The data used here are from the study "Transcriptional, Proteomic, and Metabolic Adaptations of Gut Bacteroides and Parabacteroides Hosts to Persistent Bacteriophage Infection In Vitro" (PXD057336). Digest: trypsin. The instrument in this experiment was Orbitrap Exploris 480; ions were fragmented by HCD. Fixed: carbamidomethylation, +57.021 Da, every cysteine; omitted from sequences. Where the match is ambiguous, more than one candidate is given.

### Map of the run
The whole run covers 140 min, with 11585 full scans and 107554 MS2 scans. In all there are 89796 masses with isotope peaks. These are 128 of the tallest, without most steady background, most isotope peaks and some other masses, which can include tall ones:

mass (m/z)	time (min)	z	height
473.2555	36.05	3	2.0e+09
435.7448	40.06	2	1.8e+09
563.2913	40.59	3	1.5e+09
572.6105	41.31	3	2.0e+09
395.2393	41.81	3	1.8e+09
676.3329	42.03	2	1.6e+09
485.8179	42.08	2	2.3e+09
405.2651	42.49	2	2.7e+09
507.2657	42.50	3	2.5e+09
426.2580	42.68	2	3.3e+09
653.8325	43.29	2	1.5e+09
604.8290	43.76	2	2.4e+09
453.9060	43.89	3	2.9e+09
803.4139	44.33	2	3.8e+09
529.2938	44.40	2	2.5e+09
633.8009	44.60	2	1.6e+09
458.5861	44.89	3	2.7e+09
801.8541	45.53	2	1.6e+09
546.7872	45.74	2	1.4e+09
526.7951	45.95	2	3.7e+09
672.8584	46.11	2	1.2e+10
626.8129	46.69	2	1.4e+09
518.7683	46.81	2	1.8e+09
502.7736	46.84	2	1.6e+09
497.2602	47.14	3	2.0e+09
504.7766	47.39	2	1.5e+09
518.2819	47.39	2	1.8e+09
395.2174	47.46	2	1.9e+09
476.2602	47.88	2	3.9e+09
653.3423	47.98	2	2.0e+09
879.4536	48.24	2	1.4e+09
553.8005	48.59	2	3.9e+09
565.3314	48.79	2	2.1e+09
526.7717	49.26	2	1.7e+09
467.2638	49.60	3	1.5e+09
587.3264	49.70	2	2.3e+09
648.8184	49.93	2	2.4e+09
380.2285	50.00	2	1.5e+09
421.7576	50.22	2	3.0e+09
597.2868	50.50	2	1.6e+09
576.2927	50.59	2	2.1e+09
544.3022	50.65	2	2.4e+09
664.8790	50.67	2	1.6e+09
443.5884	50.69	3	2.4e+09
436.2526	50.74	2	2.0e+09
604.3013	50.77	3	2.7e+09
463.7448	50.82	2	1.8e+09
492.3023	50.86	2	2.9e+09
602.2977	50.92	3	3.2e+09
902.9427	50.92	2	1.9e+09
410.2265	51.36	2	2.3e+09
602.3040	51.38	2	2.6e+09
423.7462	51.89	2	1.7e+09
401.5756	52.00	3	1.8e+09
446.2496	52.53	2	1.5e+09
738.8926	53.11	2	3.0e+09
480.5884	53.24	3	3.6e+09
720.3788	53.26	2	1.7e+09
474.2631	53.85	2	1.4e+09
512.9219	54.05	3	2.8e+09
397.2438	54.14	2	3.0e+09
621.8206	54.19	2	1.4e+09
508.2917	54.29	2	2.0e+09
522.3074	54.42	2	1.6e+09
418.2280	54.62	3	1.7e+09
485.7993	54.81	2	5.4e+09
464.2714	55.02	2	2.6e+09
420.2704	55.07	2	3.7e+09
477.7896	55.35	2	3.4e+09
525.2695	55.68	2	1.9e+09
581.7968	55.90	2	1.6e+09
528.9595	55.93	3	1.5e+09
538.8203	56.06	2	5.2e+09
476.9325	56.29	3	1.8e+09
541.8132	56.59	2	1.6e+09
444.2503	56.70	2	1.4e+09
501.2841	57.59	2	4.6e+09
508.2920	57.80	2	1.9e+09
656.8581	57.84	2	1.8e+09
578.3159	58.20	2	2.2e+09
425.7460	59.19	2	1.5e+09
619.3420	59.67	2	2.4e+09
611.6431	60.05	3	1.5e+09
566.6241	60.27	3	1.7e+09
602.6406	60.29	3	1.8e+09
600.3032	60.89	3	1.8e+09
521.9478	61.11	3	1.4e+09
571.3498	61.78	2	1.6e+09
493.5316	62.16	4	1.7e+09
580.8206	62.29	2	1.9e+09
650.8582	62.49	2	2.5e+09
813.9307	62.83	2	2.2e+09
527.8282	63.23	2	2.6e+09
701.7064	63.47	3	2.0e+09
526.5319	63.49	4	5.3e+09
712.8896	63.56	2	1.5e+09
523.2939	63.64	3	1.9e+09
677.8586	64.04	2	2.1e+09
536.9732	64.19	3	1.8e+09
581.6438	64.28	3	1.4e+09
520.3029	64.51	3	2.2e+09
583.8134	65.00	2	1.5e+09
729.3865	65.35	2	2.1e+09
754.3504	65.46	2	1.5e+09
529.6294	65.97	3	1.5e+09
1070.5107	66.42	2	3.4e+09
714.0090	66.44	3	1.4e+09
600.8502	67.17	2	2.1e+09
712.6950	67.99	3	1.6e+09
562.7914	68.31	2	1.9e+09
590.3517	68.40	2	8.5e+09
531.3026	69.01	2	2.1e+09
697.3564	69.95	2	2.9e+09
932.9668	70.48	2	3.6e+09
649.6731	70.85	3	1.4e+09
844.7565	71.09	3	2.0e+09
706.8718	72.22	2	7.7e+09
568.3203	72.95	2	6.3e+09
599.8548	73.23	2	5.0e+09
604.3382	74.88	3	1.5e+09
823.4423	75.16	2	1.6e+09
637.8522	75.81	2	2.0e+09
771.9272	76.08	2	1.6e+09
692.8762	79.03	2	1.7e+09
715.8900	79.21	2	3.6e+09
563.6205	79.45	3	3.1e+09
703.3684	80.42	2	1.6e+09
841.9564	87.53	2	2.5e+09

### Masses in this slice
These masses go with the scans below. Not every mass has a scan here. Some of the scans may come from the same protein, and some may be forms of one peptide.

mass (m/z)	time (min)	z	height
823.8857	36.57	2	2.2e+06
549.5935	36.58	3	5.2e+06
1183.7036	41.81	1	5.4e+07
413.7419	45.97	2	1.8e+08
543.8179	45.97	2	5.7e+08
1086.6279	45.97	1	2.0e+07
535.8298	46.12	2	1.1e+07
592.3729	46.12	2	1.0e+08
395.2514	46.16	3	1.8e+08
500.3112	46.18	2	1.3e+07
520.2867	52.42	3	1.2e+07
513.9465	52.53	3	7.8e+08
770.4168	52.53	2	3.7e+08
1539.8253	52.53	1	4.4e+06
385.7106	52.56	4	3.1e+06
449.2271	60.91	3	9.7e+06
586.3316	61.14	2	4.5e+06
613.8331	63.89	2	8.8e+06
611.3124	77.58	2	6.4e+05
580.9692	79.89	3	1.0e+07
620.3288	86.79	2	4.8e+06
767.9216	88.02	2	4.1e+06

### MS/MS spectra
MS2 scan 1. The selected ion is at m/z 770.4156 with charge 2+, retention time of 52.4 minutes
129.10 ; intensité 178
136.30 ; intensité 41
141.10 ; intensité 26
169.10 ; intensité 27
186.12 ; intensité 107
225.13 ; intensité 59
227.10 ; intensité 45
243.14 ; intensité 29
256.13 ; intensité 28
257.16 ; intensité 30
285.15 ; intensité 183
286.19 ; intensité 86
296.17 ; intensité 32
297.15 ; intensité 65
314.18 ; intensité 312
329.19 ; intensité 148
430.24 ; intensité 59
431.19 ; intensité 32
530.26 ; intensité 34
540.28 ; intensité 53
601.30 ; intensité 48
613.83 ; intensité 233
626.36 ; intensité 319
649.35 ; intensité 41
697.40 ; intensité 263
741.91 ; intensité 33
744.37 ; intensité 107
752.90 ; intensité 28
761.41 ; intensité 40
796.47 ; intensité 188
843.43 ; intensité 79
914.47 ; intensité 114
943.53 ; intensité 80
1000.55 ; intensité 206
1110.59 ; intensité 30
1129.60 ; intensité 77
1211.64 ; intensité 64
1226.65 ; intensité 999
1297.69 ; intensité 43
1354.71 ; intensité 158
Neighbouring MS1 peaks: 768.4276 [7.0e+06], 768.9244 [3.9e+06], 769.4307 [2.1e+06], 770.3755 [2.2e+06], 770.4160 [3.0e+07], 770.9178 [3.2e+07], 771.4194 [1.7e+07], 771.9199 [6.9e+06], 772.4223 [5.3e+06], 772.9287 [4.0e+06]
Peptide candidates:
#1 GKGAPEGFVAPVTPGR | high
Peaks accounted for: {"y3": 329.19, "y4": 430.24, "y6": 626.36, "y7": 697.40, "y8": 796.47, "y9": 943.53, "y10": 1000.55, "y11": 1129.60, "y12": 1226.65, "y12++": 613.83, "y13": 1297.69, "y13++": 649.35, "y14": 1354.71, "y15++": 741.91, "b2": 186.12, "b3": 243.14, "b4": 314.18, "b6": 540.28, "b9": 843.43, "b10": 914.47, "b12": 1110.59, "b13": 1211.64, "b2-NH3": 169.10, "b3-H2O": 225.13, "b4-H2O": 296.17, "b4-NH3": 297.15, "a4": 286.19, "parent-H2O++": 761.41, "int PE": 227.10, "int TPG": 256.13, "int KGA": 257.16, "int PEGFV": 530.26, "int PEGFVA": 601.30}

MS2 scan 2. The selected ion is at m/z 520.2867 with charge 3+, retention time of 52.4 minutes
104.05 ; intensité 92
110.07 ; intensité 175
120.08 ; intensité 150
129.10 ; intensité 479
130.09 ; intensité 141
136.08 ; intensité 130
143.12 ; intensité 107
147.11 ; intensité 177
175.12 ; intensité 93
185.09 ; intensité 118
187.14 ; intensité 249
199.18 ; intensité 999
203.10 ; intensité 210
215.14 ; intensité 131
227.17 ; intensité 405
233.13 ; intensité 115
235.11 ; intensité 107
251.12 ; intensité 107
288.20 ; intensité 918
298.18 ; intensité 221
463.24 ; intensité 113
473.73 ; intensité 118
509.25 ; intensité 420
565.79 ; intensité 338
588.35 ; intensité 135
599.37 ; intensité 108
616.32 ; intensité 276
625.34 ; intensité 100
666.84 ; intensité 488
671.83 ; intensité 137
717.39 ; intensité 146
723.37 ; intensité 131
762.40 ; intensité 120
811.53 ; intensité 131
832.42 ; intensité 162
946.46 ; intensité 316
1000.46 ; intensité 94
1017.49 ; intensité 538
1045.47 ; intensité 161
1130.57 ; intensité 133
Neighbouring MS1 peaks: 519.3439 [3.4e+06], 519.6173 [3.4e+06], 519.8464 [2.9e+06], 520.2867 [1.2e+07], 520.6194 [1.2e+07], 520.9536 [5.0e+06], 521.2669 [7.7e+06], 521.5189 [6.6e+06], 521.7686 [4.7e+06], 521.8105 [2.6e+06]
Peptide candidates:
#1 LLTTIANDEGKDIR | high
Peaks accounted for: {"y1": 175.12, "y2": 288.20, "y5": 588.35, "y6": 717.39, "y7": 832.42, "y8": 946.46, "y8++": 473.73, "y9": 1017.49, "y9++": 509.25, "y10": 1130.57, "y10++": 565.79, "y11++": 616.32, "y12++": 666.84, "b2": 227.17, "y9-NH3": 1000.46, "a2": 199.18, "int TT-H2O": 185.09, "int LT-CO": 187.14, "int TT": 203.10, "int LT": 215.14}

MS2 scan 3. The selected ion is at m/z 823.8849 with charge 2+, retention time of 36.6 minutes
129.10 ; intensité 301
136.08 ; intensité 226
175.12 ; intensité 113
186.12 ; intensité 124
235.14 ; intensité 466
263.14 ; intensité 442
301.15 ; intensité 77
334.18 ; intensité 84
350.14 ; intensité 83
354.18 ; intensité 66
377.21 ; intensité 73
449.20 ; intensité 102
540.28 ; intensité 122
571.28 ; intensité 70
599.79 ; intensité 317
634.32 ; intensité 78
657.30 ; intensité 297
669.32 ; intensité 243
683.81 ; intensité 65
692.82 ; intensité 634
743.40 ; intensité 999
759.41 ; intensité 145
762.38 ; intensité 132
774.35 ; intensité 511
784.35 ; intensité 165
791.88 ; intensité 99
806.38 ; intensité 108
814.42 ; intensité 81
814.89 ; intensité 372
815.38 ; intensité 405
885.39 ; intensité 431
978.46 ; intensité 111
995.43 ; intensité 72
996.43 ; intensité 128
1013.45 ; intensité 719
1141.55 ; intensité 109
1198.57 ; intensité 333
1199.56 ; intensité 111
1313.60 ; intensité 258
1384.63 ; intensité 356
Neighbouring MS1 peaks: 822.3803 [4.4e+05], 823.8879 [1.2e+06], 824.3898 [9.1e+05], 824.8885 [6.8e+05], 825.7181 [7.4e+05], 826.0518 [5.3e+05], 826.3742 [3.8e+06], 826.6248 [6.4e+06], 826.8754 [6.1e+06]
Peptide candidates:
#1 VYADGKQTDEYTTR | high
Peaks accounted for: {"y1": 175.12, "y3": 377.21, "y4": 540.28, "y5": 669.32, "y6": 784.35, "y7": 885.39, "y8": 1013.45, "y9": 1141.55, "y9++": 571.28, "y10": 1198.57, "y10++": 599.79, "y11": 1313.60, "y11++": 657.30, "y12": 1384.63, "y12++": 692.82, "y13++": 774.35, "b2": 263.14, "b3": 334.18, "b4": 449.20, "b6": 634.32, "b7": 762.38, "b9": 978.46, "y8-H2O": 995.43, "y8-NH3": 996.43, "y12-H2O++": 683.81, "a2": 235.14, "int GK": 186.12, "int DGK": 301.15, "int YAD": 350.14, "Imm-Y": 136.08}

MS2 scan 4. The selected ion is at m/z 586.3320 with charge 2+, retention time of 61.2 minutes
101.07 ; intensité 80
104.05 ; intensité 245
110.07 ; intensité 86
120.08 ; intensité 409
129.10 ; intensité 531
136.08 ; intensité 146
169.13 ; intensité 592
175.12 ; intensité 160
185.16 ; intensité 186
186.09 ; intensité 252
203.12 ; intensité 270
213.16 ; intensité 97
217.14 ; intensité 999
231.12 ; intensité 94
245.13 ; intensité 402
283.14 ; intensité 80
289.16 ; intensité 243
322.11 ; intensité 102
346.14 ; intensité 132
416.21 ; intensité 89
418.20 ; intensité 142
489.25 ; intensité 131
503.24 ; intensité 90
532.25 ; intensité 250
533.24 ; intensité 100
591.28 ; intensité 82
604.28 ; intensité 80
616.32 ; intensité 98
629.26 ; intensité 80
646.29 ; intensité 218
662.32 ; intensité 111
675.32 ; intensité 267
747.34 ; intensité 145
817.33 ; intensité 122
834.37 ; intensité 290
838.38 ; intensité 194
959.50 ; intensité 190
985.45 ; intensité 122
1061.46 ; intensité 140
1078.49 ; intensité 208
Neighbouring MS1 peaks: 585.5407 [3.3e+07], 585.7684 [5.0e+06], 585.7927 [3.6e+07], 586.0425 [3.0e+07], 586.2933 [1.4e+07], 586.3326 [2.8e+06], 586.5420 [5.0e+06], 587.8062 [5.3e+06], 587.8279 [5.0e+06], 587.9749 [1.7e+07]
Peptide candidates:
#1 IVTEIISPDGK | fairly high
Peaks accounted for: {"y4": 416.21, "y5": 503.24, "y6": 616.32, "y9": 959.50, "b2": 213.16, "y1-H2O": 129.10, "a2": 185.16}
Apparently also in the isolation window: IMVDFKGDKVQPFSTNNENR, charge 4, m/z 585.54; its peaks: y1 175.12, b2 245.13, y2 289.16, y3 418.20, y4 532.25, y5 646.29, y6 747.34, y7 834.37, y9 1078.49

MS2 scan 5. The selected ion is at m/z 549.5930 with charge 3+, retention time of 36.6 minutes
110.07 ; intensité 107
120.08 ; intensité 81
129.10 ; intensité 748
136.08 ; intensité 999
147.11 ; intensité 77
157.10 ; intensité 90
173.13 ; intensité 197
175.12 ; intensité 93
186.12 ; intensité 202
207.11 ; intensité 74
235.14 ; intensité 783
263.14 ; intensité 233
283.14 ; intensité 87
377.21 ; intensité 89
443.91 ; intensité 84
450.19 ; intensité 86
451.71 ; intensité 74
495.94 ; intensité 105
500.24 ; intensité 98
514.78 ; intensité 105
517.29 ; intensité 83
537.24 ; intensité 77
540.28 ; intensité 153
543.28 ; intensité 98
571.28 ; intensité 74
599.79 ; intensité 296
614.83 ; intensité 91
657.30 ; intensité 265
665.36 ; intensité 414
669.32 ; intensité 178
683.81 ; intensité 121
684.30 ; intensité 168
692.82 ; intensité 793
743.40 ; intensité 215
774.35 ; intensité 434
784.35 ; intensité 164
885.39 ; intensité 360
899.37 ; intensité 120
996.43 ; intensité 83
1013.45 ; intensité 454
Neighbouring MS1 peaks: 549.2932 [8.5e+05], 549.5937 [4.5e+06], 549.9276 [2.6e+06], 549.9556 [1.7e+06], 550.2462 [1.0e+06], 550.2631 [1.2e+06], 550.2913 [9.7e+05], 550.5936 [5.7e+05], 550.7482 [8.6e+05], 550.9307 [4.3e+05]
The same neutral mass as scan 3, at another charge and at about the same time. Recurring here: scan 3's y6, y7, y8, y9++, y10++, y11++, y12++ and y13++.
Peptide candidates:
#1 VYADGKQTDEYTTR | high
Peaks accounted for: {"y1": 175.12, "y3": 377.21, "y4": 540.28, "y5": 669.32, "y6": 784.35, "y7": 885.39, "y8": 1013.45, "y9++": 571.28, "y10++": 599.79, "y11++": 657.30, "y12++": 692.82, "y13++": 774.35, "b2": 263.14, "y8-NH3": 996.43, "y12-H2O++": 683.81, "y12-NH3++": 684.30, "a2": 235.14, "int GK": 186.12, "Imm-Y": 136.08}

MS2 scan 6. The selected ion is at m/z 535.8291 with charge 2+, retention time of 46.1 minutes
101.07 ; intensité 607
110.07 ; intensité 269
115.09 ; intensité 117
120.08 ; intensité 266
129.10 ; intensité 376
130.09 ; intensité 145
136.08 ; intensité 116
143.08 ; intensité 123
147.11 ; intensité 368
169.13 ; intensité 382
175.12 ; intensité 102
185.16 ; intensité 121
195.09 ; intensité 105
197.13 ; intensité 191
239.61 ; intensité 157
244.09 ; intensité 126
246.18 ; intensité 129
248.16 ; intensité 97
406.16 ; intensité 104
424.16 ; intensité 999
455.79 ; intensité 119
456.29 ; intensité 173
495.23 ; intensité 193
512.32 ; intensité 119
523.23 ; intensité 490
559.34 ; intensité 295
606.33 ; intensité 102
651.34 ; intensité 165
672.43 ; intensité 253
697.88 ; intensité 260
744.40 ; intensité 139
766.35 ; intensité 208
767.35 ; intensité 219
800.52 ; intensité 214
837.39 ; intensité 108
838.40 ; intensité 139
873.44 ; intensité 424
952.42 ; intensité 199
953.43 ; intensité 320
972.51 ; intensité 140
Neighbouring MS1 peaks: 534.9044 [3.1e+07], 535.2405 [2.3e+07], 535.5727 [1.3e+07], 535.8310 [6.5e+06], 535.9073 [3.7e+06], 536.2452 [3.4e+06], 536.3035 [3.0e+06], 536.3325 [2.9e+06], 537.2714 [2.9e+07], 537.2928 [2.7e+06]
Peptide candidates:
#1 AAQKLPITTK | high
Peaks accounted for: {"y1": 147.11, "y2": 248.16, "y5": 559.34, "y6": 672.43, "y7": 800.52, "b2": 143.08, "b5": 512.32, "y1-H2O": 129.10, "y1-NH3": 130.09, "y8-H2O++": 455.79, "y8-NH3++": 456.29, "a2": 115.09, "Imm-Q": 101.07}

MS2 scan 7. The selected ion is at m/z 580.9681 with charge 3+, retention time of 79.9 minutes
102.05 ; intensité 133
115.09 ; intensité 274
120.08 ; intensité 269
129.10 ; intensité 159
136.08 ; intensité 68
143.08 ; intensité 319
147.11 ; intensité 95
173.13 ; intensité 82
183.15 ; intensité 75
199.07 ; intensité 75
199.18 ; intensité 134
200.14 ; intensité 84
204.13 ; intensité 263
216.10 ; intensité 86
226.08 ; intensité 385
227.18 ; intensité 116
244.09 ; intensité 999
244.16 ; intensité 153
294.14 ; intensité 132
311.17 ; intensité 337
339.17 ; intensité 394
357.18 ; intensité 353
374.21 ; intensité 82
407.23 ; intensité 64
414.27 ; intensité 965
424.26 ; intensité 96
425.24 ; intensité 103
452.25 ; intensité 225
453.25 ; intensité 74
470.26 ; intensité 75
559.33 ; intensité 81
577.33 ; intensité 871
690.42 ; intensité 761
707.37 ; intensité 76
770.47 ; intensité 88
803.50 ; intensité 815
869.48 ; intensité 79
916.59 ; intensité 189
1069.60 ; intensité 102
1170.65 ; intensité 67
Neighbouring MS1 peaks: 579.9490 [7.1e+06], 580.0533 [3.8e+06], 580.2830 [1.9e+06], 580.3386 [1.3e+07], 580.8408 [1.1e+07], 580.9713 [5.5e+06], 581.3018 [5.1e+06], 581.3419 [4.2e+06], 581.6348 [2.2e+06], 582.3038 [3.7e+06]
Peptide candidates:
#1 AAANGDATSLDLFHLPK | fairly high
Peaks accounted for: {"y1": 147.11, "y2": 244.16, "y7": 869.48, "y9": 1069.60, "y10": 1170.65, "y13++": 707.37, "b2": 143.08, "y1-H2O": 129.10, "a2": 115.09, "Imm-F": 120.08}
Apparently also in the isolation window: ENILIYPIGK, charge 2, m/z 580.34; its peaks: y2 204.13, b2 244.09, b3 357.18, y4 414.27, b4 470.26, y5 577.33, y6 690.42, y7 803.50, y8 916.59

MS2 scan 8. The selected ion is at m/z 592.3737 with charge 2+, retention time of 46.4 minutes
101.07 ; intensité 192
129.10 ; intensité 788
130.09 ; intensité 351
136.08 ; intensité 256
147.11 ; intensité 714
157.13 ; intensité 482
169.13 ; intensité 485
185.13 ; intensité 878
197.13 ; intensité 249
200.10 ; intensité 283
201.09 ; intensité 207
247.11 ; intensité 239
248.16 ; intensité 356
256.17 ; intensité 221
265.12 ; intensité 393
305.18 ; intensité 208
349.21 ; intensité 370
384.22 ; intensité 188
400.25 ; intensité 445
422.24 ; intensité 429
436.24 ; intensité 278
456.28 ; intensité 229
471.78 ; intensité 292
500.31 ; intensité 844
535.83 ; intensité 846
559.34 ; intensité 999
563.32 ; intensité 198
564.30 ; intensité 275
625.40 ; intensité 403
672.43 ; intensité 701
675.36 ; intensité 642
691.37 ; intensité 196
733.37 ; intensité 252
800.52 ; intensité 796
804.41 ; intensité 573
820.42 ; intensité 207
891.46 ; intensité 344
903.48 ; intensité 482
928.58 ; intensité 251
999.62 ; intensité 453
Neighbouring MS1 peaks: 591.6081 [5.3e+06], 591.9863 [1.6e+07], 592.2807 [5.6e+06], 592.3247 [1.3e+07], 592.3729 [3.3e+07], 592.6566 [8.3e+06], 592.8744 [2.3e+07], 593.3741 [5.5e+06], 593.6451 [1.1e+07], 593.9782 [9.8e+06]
Compared with scan 6, this peptide measures about 113.09 Da heavier. The two peak together, so the shorter may have broken off the longer in the ion source. Recurring here: scan 6's y1, y2, y5, y6 and y7. Shifted by that mass: that scan's b2 to 256.17 (b3 here), b5 to 625.40 (b6 here).
Peptide candidates:
#1 LAAQKLPITTK | high
Peaks accounted for: {"y1": 147.11, "y2": 248.16, "y3": 349.21, "y5": 559.34, "y6": 672.43, "y7": 800.52, "y8": 928.58, "y9": 999.62, "y9++": 500.31, "y10++": 535.83, "b2": 185.13, "b3": 256.17, "b4": 384.22, "b6": 625.40, "y1-H2O": 129.10, "y1-NH3": 130.09, "y8-NH3++": 456.28, "a2": 157.13, "int AQ": 200.10, "Imm-Q": 101.07}
Apparently also in the isolation window: RFENKPVVAEAVESAK, charge 3, m/z 591.99; its peaks: y3 305.18, b5 675.36, y7 733.37, y8 804.41, y9 903.48

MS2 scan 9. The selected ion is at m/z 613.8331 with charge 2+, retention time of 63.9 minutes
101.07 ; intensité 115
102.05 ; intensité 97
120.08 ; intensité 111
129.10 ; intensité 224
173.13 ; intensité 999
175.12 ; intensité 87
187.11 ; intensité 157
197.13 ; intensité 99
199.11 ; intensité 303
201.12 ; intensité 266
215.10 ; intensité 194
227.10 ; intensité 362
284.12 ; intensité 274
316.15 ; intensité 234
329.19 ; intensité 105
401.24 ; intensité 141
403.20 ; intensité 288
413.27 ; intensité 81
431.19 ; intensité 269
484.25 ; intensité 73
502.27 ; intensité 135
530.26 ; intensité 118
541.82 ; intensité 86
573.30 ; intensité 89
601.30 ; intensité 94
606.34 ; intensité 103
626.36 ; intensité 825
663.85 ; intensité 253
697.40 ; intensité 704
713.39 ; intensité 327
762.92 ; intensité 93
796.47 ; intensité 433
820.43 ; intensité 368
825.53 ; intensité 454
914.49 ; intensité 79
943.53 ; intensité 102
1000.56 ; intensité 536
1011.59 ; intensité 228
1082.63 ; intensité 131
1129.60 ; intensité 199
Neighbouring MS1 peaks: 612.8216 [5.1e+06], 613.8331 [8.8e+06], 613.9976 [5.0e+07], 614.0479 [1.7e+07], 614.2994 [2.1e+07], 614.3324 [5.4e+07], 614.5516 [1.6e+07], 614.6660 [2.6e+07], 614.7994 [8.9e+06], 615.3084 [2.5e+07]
Against scan 1, the neutral mass is about 313.17 Da lighter. The peaks in common include scan 1's y3, y6, y7, y8, y9, y10 and y11. Moved by the same mass: that scan's b9 to 530.26 (b5 here), b10 to 601.30 (b6 here).
Peptide candidates:
#1 PEGFVAPVTPGR | high
Peaks accounted for: {"y1": 175.12, "y3": 329.19, "y6": 626.36, "y7": 697.40, "y8": 796.47, "y9": 943.53, "y10": 1000.56, "y11": 1129.60, "b2": 227.10, "b3": 284.12, "b4": 431.19, "b5": 530.26, "b6": 601.30, "a2": 199.11, "a4": 403.20, "a6": 573.30, "int VT-CO": 173.13, "int PV": 197.13, "int VT": 201.12, "Imm-E": 102.05, "Imm-F": 120.08}

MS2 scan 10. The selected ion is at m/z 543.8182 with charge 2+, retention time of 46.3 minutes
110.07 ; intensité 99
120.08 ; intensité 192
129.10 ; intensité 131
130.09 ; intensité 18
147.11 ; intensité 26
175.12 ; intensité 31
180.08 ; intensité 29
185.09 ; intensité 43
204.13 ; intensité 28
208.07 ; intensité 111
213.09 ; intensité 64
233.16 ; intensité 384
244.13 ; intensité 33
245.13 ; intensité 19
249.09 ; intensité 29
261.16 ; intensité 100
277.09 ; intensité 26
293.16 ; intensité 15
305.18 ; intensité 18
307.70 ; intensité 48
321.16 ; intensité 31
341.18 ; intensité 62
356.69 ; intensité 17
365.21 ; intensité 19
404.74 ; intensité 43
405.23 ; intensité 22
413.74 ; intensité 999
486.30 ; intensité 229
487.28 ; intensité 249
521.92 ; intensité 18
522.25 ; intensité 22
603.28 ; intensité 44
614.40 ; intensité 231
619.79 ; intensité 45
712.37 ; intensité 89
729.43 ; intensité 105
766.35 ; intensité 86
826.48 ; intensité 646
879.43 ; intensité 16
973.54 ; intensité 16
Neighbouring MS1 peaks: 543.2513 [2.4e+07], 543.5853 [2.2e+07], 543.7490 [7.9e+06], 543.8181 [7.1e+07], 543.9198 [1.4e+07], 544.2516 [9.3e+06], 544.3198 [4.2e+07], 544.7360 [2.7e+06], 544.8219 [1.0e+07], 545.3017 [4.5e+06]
Peptide candidates:
#1 IFPDKPITR | high
Peaks accounted for: {"y1": 175.12, "y4": 486.30, "y5": 614.40, "y5++": 307.70, "y6": 729.43, "y6++": 365.21, "y7": 826.48, "y7++": 413.74, "y8": 973.54, "y8++": 487.28, "b2": 261.16, "y7-H2O++": 404.74, "y7-NH3++": 405.23, "b6-NH3++": 341.18, "a2": 233.16, "int PD-CO": 185.09, "int PD": 213.09, "int DK": 244.13, "int FP": 245.13, "Imm-F": 120.08}

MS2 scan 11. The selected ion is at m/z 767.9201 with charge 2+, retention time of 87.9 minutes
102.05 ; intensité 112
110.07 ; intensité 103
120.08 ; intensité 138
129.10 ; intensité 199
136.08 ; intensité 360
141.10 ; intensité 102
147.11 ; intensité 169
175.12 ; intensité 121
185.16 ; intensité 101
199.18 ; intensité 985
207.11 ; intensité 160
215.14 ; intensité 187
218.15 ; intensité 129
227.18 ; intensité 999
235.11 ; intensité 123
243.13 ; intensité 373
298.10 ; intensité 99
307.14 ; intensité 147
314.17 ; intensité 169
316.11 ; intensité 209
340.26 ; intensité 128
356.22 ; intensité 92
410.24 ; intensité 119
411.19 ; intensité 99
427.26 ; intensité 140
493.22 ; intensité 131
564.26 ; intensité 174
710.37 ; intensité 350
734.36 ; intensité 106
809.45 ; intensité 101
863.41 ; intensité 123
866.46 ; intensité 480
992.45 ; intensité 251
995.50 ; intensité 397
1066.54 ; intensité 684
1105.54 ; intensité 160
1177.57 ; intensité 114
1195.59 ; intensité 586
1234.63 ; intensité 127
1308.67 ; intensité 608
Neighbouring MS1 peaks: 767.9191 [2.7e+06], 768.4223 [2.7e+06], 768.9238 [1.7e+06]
Peptide candidates:
#1 IIIEAEGVSYEIAK | high
Peaks accounted for: {"y1": 147.11, "y2": 218.15, "y6": 710.37, "y8": 866.46, "y9": 995.50, "y10": 1066.54, "y11": 1195.59, "y12": 1308.67, "b2": 227.18, "b3": 340.26, "y1-H2O": 129.10, "y11-H2O": 1177.57, "a2": 199.18, "int IE-CO": 215.14, "int IE": 243.13, "int IEA": 314.17, "int IIE": 356.22, "int IIEA": 427.26, "Imm-E": 102.05, "Imm-Y": 136.08}

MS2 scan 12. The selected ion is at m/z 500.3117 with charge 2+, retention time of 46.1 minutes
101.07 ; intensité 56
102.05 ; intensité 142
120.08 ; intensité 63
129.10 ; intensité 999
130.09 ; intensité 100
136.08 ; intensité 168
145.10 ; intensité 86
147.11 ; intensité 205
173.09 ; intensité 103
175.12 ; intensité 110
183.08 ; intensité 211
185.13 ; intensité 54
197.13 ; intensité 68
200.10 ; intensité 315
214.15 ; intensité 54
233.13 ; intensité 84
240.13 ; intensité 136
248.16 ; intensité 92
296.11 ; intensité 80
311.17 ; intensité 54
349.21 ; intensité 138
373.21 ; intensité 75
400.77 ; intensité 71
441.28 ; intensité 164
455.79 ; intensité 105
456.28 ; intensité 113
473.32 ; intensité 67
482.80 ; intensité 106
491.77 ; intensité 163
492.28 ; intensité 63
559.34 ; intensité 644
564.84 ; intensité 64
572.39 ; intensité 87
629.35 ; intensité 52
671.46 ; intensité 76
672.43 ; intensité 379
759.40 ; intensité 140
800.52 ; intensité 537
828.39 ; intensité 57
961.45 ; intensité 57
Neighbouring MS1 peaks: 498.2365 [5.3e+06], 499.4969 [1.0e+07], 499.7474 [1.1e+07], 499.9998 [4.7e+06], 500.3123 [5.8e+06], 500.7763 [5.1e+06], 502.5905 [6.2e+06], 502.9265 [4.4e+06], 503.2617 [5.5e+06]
Compared with scan 6, the neutral mass is about 71.03 Da lighter. Recurring here: scan 6's y1, y2, y5, y6 and y7. Shifted by that mass: scan 6's b5 to 441.28 (b4 here).
Peptide candidates:
#1 AQKLPITTK | high
Peaks accounted for: {"y1": 147.11, "y2": 248.16, "y3": 349.21, "y5": 559.34, "y6": 672.43, "y7": 800.52, "y7++": 400.77, "b2": 200.10, "b4": 441.28, "y1-H2O": 129.10, "y1-NH3": 130.09, "y8-H2O++": 455.79, "y8-NH3++": 456.28, "b2-NH3": 183.08, "b3-NH3": 311.17, "Imm-Q": 101.07}

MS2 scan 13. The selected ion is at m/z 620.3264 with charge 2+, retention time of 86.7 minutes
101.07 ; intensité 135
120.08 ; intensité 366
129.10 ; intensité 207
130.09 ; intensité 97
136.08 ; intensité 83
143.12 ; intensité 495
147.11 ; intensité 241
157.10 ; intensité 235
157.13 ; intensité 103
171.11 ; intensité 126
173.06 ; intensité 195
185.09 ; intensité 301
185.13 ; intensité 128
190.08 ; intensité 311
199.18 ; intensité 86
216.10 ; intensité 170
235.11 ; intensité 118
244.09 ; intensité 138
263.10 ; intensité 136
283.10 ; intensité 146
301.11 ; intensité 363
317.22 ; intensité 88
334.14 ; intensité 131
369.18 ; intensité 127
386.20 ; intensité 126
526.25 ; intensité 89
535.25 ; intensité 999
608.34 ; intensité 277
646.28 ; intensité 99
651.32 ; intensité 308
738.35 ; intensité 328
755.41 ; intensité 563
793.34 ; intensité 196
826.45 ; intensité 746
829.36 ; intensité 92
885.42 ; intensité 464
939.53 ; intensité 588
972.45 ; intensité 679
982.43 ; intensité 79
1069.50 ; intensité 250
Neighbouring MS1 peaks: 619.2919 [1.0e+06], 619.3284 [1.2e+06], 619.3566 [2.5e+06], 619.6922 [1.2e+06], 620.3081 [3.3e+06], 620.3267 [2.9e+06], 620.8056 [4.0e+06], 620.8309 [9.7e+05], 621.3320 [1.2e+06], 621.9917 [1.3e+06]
Peptide candidates:
#1 GN[Deamidated]QLAFGSFGIK | fairly high
Peaks accounted for: {"y1": 147.11, "y3": 317.22, "y6": 608.34, "y7": 755.41, "y8": 826.45, "y9": 939.53, "b2": 173.06, "b3": 301.11, "y1-H2O": 129.10, "y1-NH3": 130.09, "b3-H2O": 283.10, "Imm-Q": 101.07, "Imm-F": 120.08}

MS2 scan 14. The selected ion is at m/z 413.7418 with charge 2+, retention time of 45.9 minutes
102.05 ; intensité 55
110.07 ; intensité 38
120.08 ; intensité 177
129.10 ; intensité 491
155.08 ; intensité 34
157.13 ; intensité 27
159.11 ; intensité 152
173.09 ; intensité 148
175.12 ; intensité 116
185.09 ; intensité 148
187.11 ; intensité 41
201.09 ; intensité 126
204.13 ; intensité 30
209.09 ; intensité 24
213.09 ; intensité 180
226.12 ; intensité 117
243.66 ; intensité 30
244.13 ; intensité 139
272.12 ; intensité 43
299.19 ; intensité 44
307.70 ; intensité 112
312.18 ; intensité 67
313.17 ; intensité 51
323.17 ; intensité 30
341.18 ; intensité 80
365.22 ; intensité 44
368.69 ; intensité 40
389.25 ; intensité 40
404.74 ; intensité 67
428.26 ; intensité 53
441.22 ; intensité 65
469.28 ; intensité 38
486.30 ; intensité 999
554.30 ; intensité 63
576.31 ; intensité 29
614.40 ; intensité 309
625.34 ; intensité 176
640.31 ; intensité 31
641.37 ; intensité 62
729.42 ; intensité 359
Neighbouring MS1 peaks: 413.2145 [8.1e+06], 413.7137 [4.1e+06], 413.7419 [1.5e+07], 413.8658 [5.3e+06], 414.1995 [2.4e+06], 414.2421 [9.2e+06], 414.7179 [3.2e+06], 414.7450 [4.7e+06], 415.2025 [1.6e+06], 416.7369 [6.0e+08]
Against scan 10, this peptide measures about 260.15 Da lighter. The two peak together, so the shorter may have broken off the longer in the ion source. Shared peaks include that scan's y1, y4, y5, y5++, y6 and y6++.
Peptide candidates:
#1 PDKPITR | high
Peaks accounted for: {"y1": 175.12, "y3": 389.25, "y4": 486.30, "y4++": 243.66, "y5": 614.40, "y5++": 307.70, "y6": 729.42, "y6++": 365.22, "b2": 213.09, "b3": 341.18, "y4-NH3": 469.28, "y5-NH3++": 299.19, "b3-H2O": 323.17, "a2": 185.09, "parent-H2O++": 404.74, "int DK": 244.13}

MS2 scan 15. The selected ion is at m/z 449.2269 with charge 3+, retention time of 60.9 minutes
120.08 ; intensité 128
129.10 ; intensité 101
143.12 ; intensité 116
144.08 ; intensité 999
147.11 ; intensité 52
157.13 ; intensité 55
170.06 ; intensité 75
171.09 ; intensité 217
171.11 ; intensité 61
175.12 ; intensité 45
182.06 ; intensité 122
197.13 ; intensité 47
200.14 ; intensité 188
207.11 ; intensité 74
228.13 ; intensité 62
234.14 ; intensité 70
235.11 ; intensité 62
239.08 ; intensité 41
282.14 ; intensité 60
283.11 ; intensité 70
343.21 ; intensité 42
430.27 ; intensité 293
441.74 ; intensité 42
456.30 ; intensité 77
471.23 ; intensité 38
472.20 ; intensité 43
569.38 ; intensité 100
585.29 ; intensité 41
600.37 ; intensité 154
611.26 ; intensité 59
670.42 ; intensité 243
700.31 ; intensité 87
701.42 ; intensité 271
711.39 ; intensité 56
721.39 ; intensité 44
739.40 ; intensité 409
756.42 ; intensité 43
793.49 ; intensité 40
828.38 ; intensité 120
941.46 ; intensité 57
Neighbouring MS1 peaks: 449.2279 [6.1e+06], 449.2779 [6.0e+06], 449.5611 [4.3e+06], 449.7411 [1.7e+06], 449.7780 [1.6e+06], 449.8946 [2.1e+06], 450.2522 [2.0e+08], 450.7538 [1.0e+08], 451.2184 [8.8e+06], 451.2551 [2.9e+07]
Peptide candidates:
#1 VASFLQDICHR | high
Peaks accounted for: {"y1": 175.12, "y3": 472.20, "y4": 585.29, "y6": 828.38, "y7": 941.46, "y7++": 471.23, "b2": 171.11, "a2": 143.12, "Imm-F": 120.08}

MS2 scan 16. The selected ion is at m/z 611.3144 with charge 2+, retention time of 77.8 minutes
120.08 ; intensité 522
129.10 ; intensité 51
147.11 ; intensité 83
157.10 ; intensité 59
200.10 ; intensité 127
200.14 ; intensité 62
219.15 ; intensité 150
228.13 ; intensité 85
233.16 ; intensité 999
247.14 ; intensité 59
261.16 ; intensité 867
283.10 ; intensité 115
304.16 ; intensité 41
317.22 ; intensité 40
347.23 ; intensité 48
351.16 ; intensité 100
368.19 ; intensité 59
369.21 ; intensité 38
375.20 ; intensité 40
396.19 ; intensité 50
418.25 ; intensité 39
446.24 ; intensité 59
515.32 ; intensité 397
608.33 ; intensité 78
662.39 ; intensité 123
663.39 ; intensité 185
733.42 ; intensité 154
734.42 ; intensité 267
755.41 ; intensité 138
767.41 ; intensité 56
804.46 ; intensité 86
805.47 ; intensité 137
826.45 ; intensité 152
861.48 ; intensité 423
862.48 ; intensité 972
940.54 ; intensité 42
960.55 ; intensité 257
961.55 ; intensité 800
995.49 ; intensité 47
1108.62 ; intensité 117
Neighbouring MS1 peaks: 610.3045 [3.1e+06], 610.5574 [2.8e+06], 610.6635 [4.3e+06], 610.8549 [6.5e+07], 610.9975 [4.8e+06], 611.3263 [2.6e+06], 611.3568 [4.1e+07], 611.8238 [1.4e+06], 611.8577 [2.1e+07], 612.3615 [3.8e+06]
Peptide candidates:
#1 GN[Ammonia-loss]QLAFGSFGIK | very low
#2 GNQ[Ammonia-loss]LAFGSFGIK | very low
The fragments leave the site open.
Fragments explained for the leading candidate: {"y1": 147.11, "y3": 317.22, "y7": 755.41, "y8": 826.45, "b3": 283.10, "b4": 396.19, "y1-H2O": 129.10, "y7-H2O++": 369.21, "a4": 368.19, "Imm-F": 120.08}

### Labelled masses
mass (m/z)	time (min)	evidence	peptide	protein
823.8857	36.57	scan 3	VYADGKQTDEYTTR	DUF4982 domain-containing protein (A0AB37MBI7)
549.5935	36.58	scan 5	VYADGKQTDEYTTR	DUF4982 domain-containing protein (A0AB37MBI7)
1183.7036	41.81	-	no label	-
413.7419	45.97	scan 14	PDKPITR	rplP
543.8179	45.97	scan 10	IFPDKPITR	rplP
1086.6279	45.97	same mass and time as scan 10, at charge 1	IFPDKPITR	rplP
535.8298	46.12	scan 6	AAQKLPITTK	rplP
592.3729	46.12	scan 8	LAAQKLPITTK	rplP
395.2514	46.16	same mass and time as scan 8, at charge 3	LAAQKLPITTK	rplP
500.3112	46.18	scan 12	AQKLPITTK	rplP
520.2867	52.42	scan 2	LLTTIANDEGKDIR	DUF4982 domain-containing protein (A0AB37MBI7)
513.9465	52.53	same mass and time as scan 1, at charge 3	GKGAPEGFVAPVTPGR	rplP
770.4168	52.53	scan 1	GKGAPEGFVAPVTPGR	rplP
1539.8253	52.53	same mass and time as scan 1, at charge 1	GKGAPEGFVAPVTPGR	rplP
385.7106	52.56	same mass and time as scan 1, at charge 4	GKGAPEGFVAPVTPGR	rplP
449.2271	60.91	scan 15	VASFLQDICHR	DUF4982 domain-containing protein (A0AB37MBI7)
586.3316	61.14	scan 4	IVTEIISPDGK	DUF4982 domain-containing protein (A0AB37MBI7)
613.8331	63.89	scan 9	PEGFVAPVTPGR	rplP
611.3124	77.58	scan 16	GN[Ammonia-loss]QLAFGSFGIK (only a guess)	rplP, if the peptide is right
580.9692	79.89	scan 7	AAANGDATSLDLFHLPK	DUF4982 domain-containing protein (A0AB37MBI7)
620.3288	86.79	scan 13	GN[Deamidated]QLAFGSFGIK	rplP
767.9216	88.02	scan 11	IIIEAEGVSYEIAK	rplP

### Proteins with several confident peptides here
- Scans 1, 6, 8, 9, 10, 11, 12, 13 and 14: 9 peptides of Large ribosomal subunit protein uL16 (rplP, Q8A483, Bacteroides thetaiotaomicron). These scans cover residues 24-35, 68-76, 86-115 and 120-130 of its 144 residues. Scan 16 may belong here too.
- Scans 2, 3, 4, 5, 7 and 15: 5 peptides of DUF4982 domain-containing protein (DWZ32_13080, A0AB37MBI7, Bacteroides intestinalis). These scans cover residues 217-241, 284-297, 440-450 and 768-784 of its 826 residues.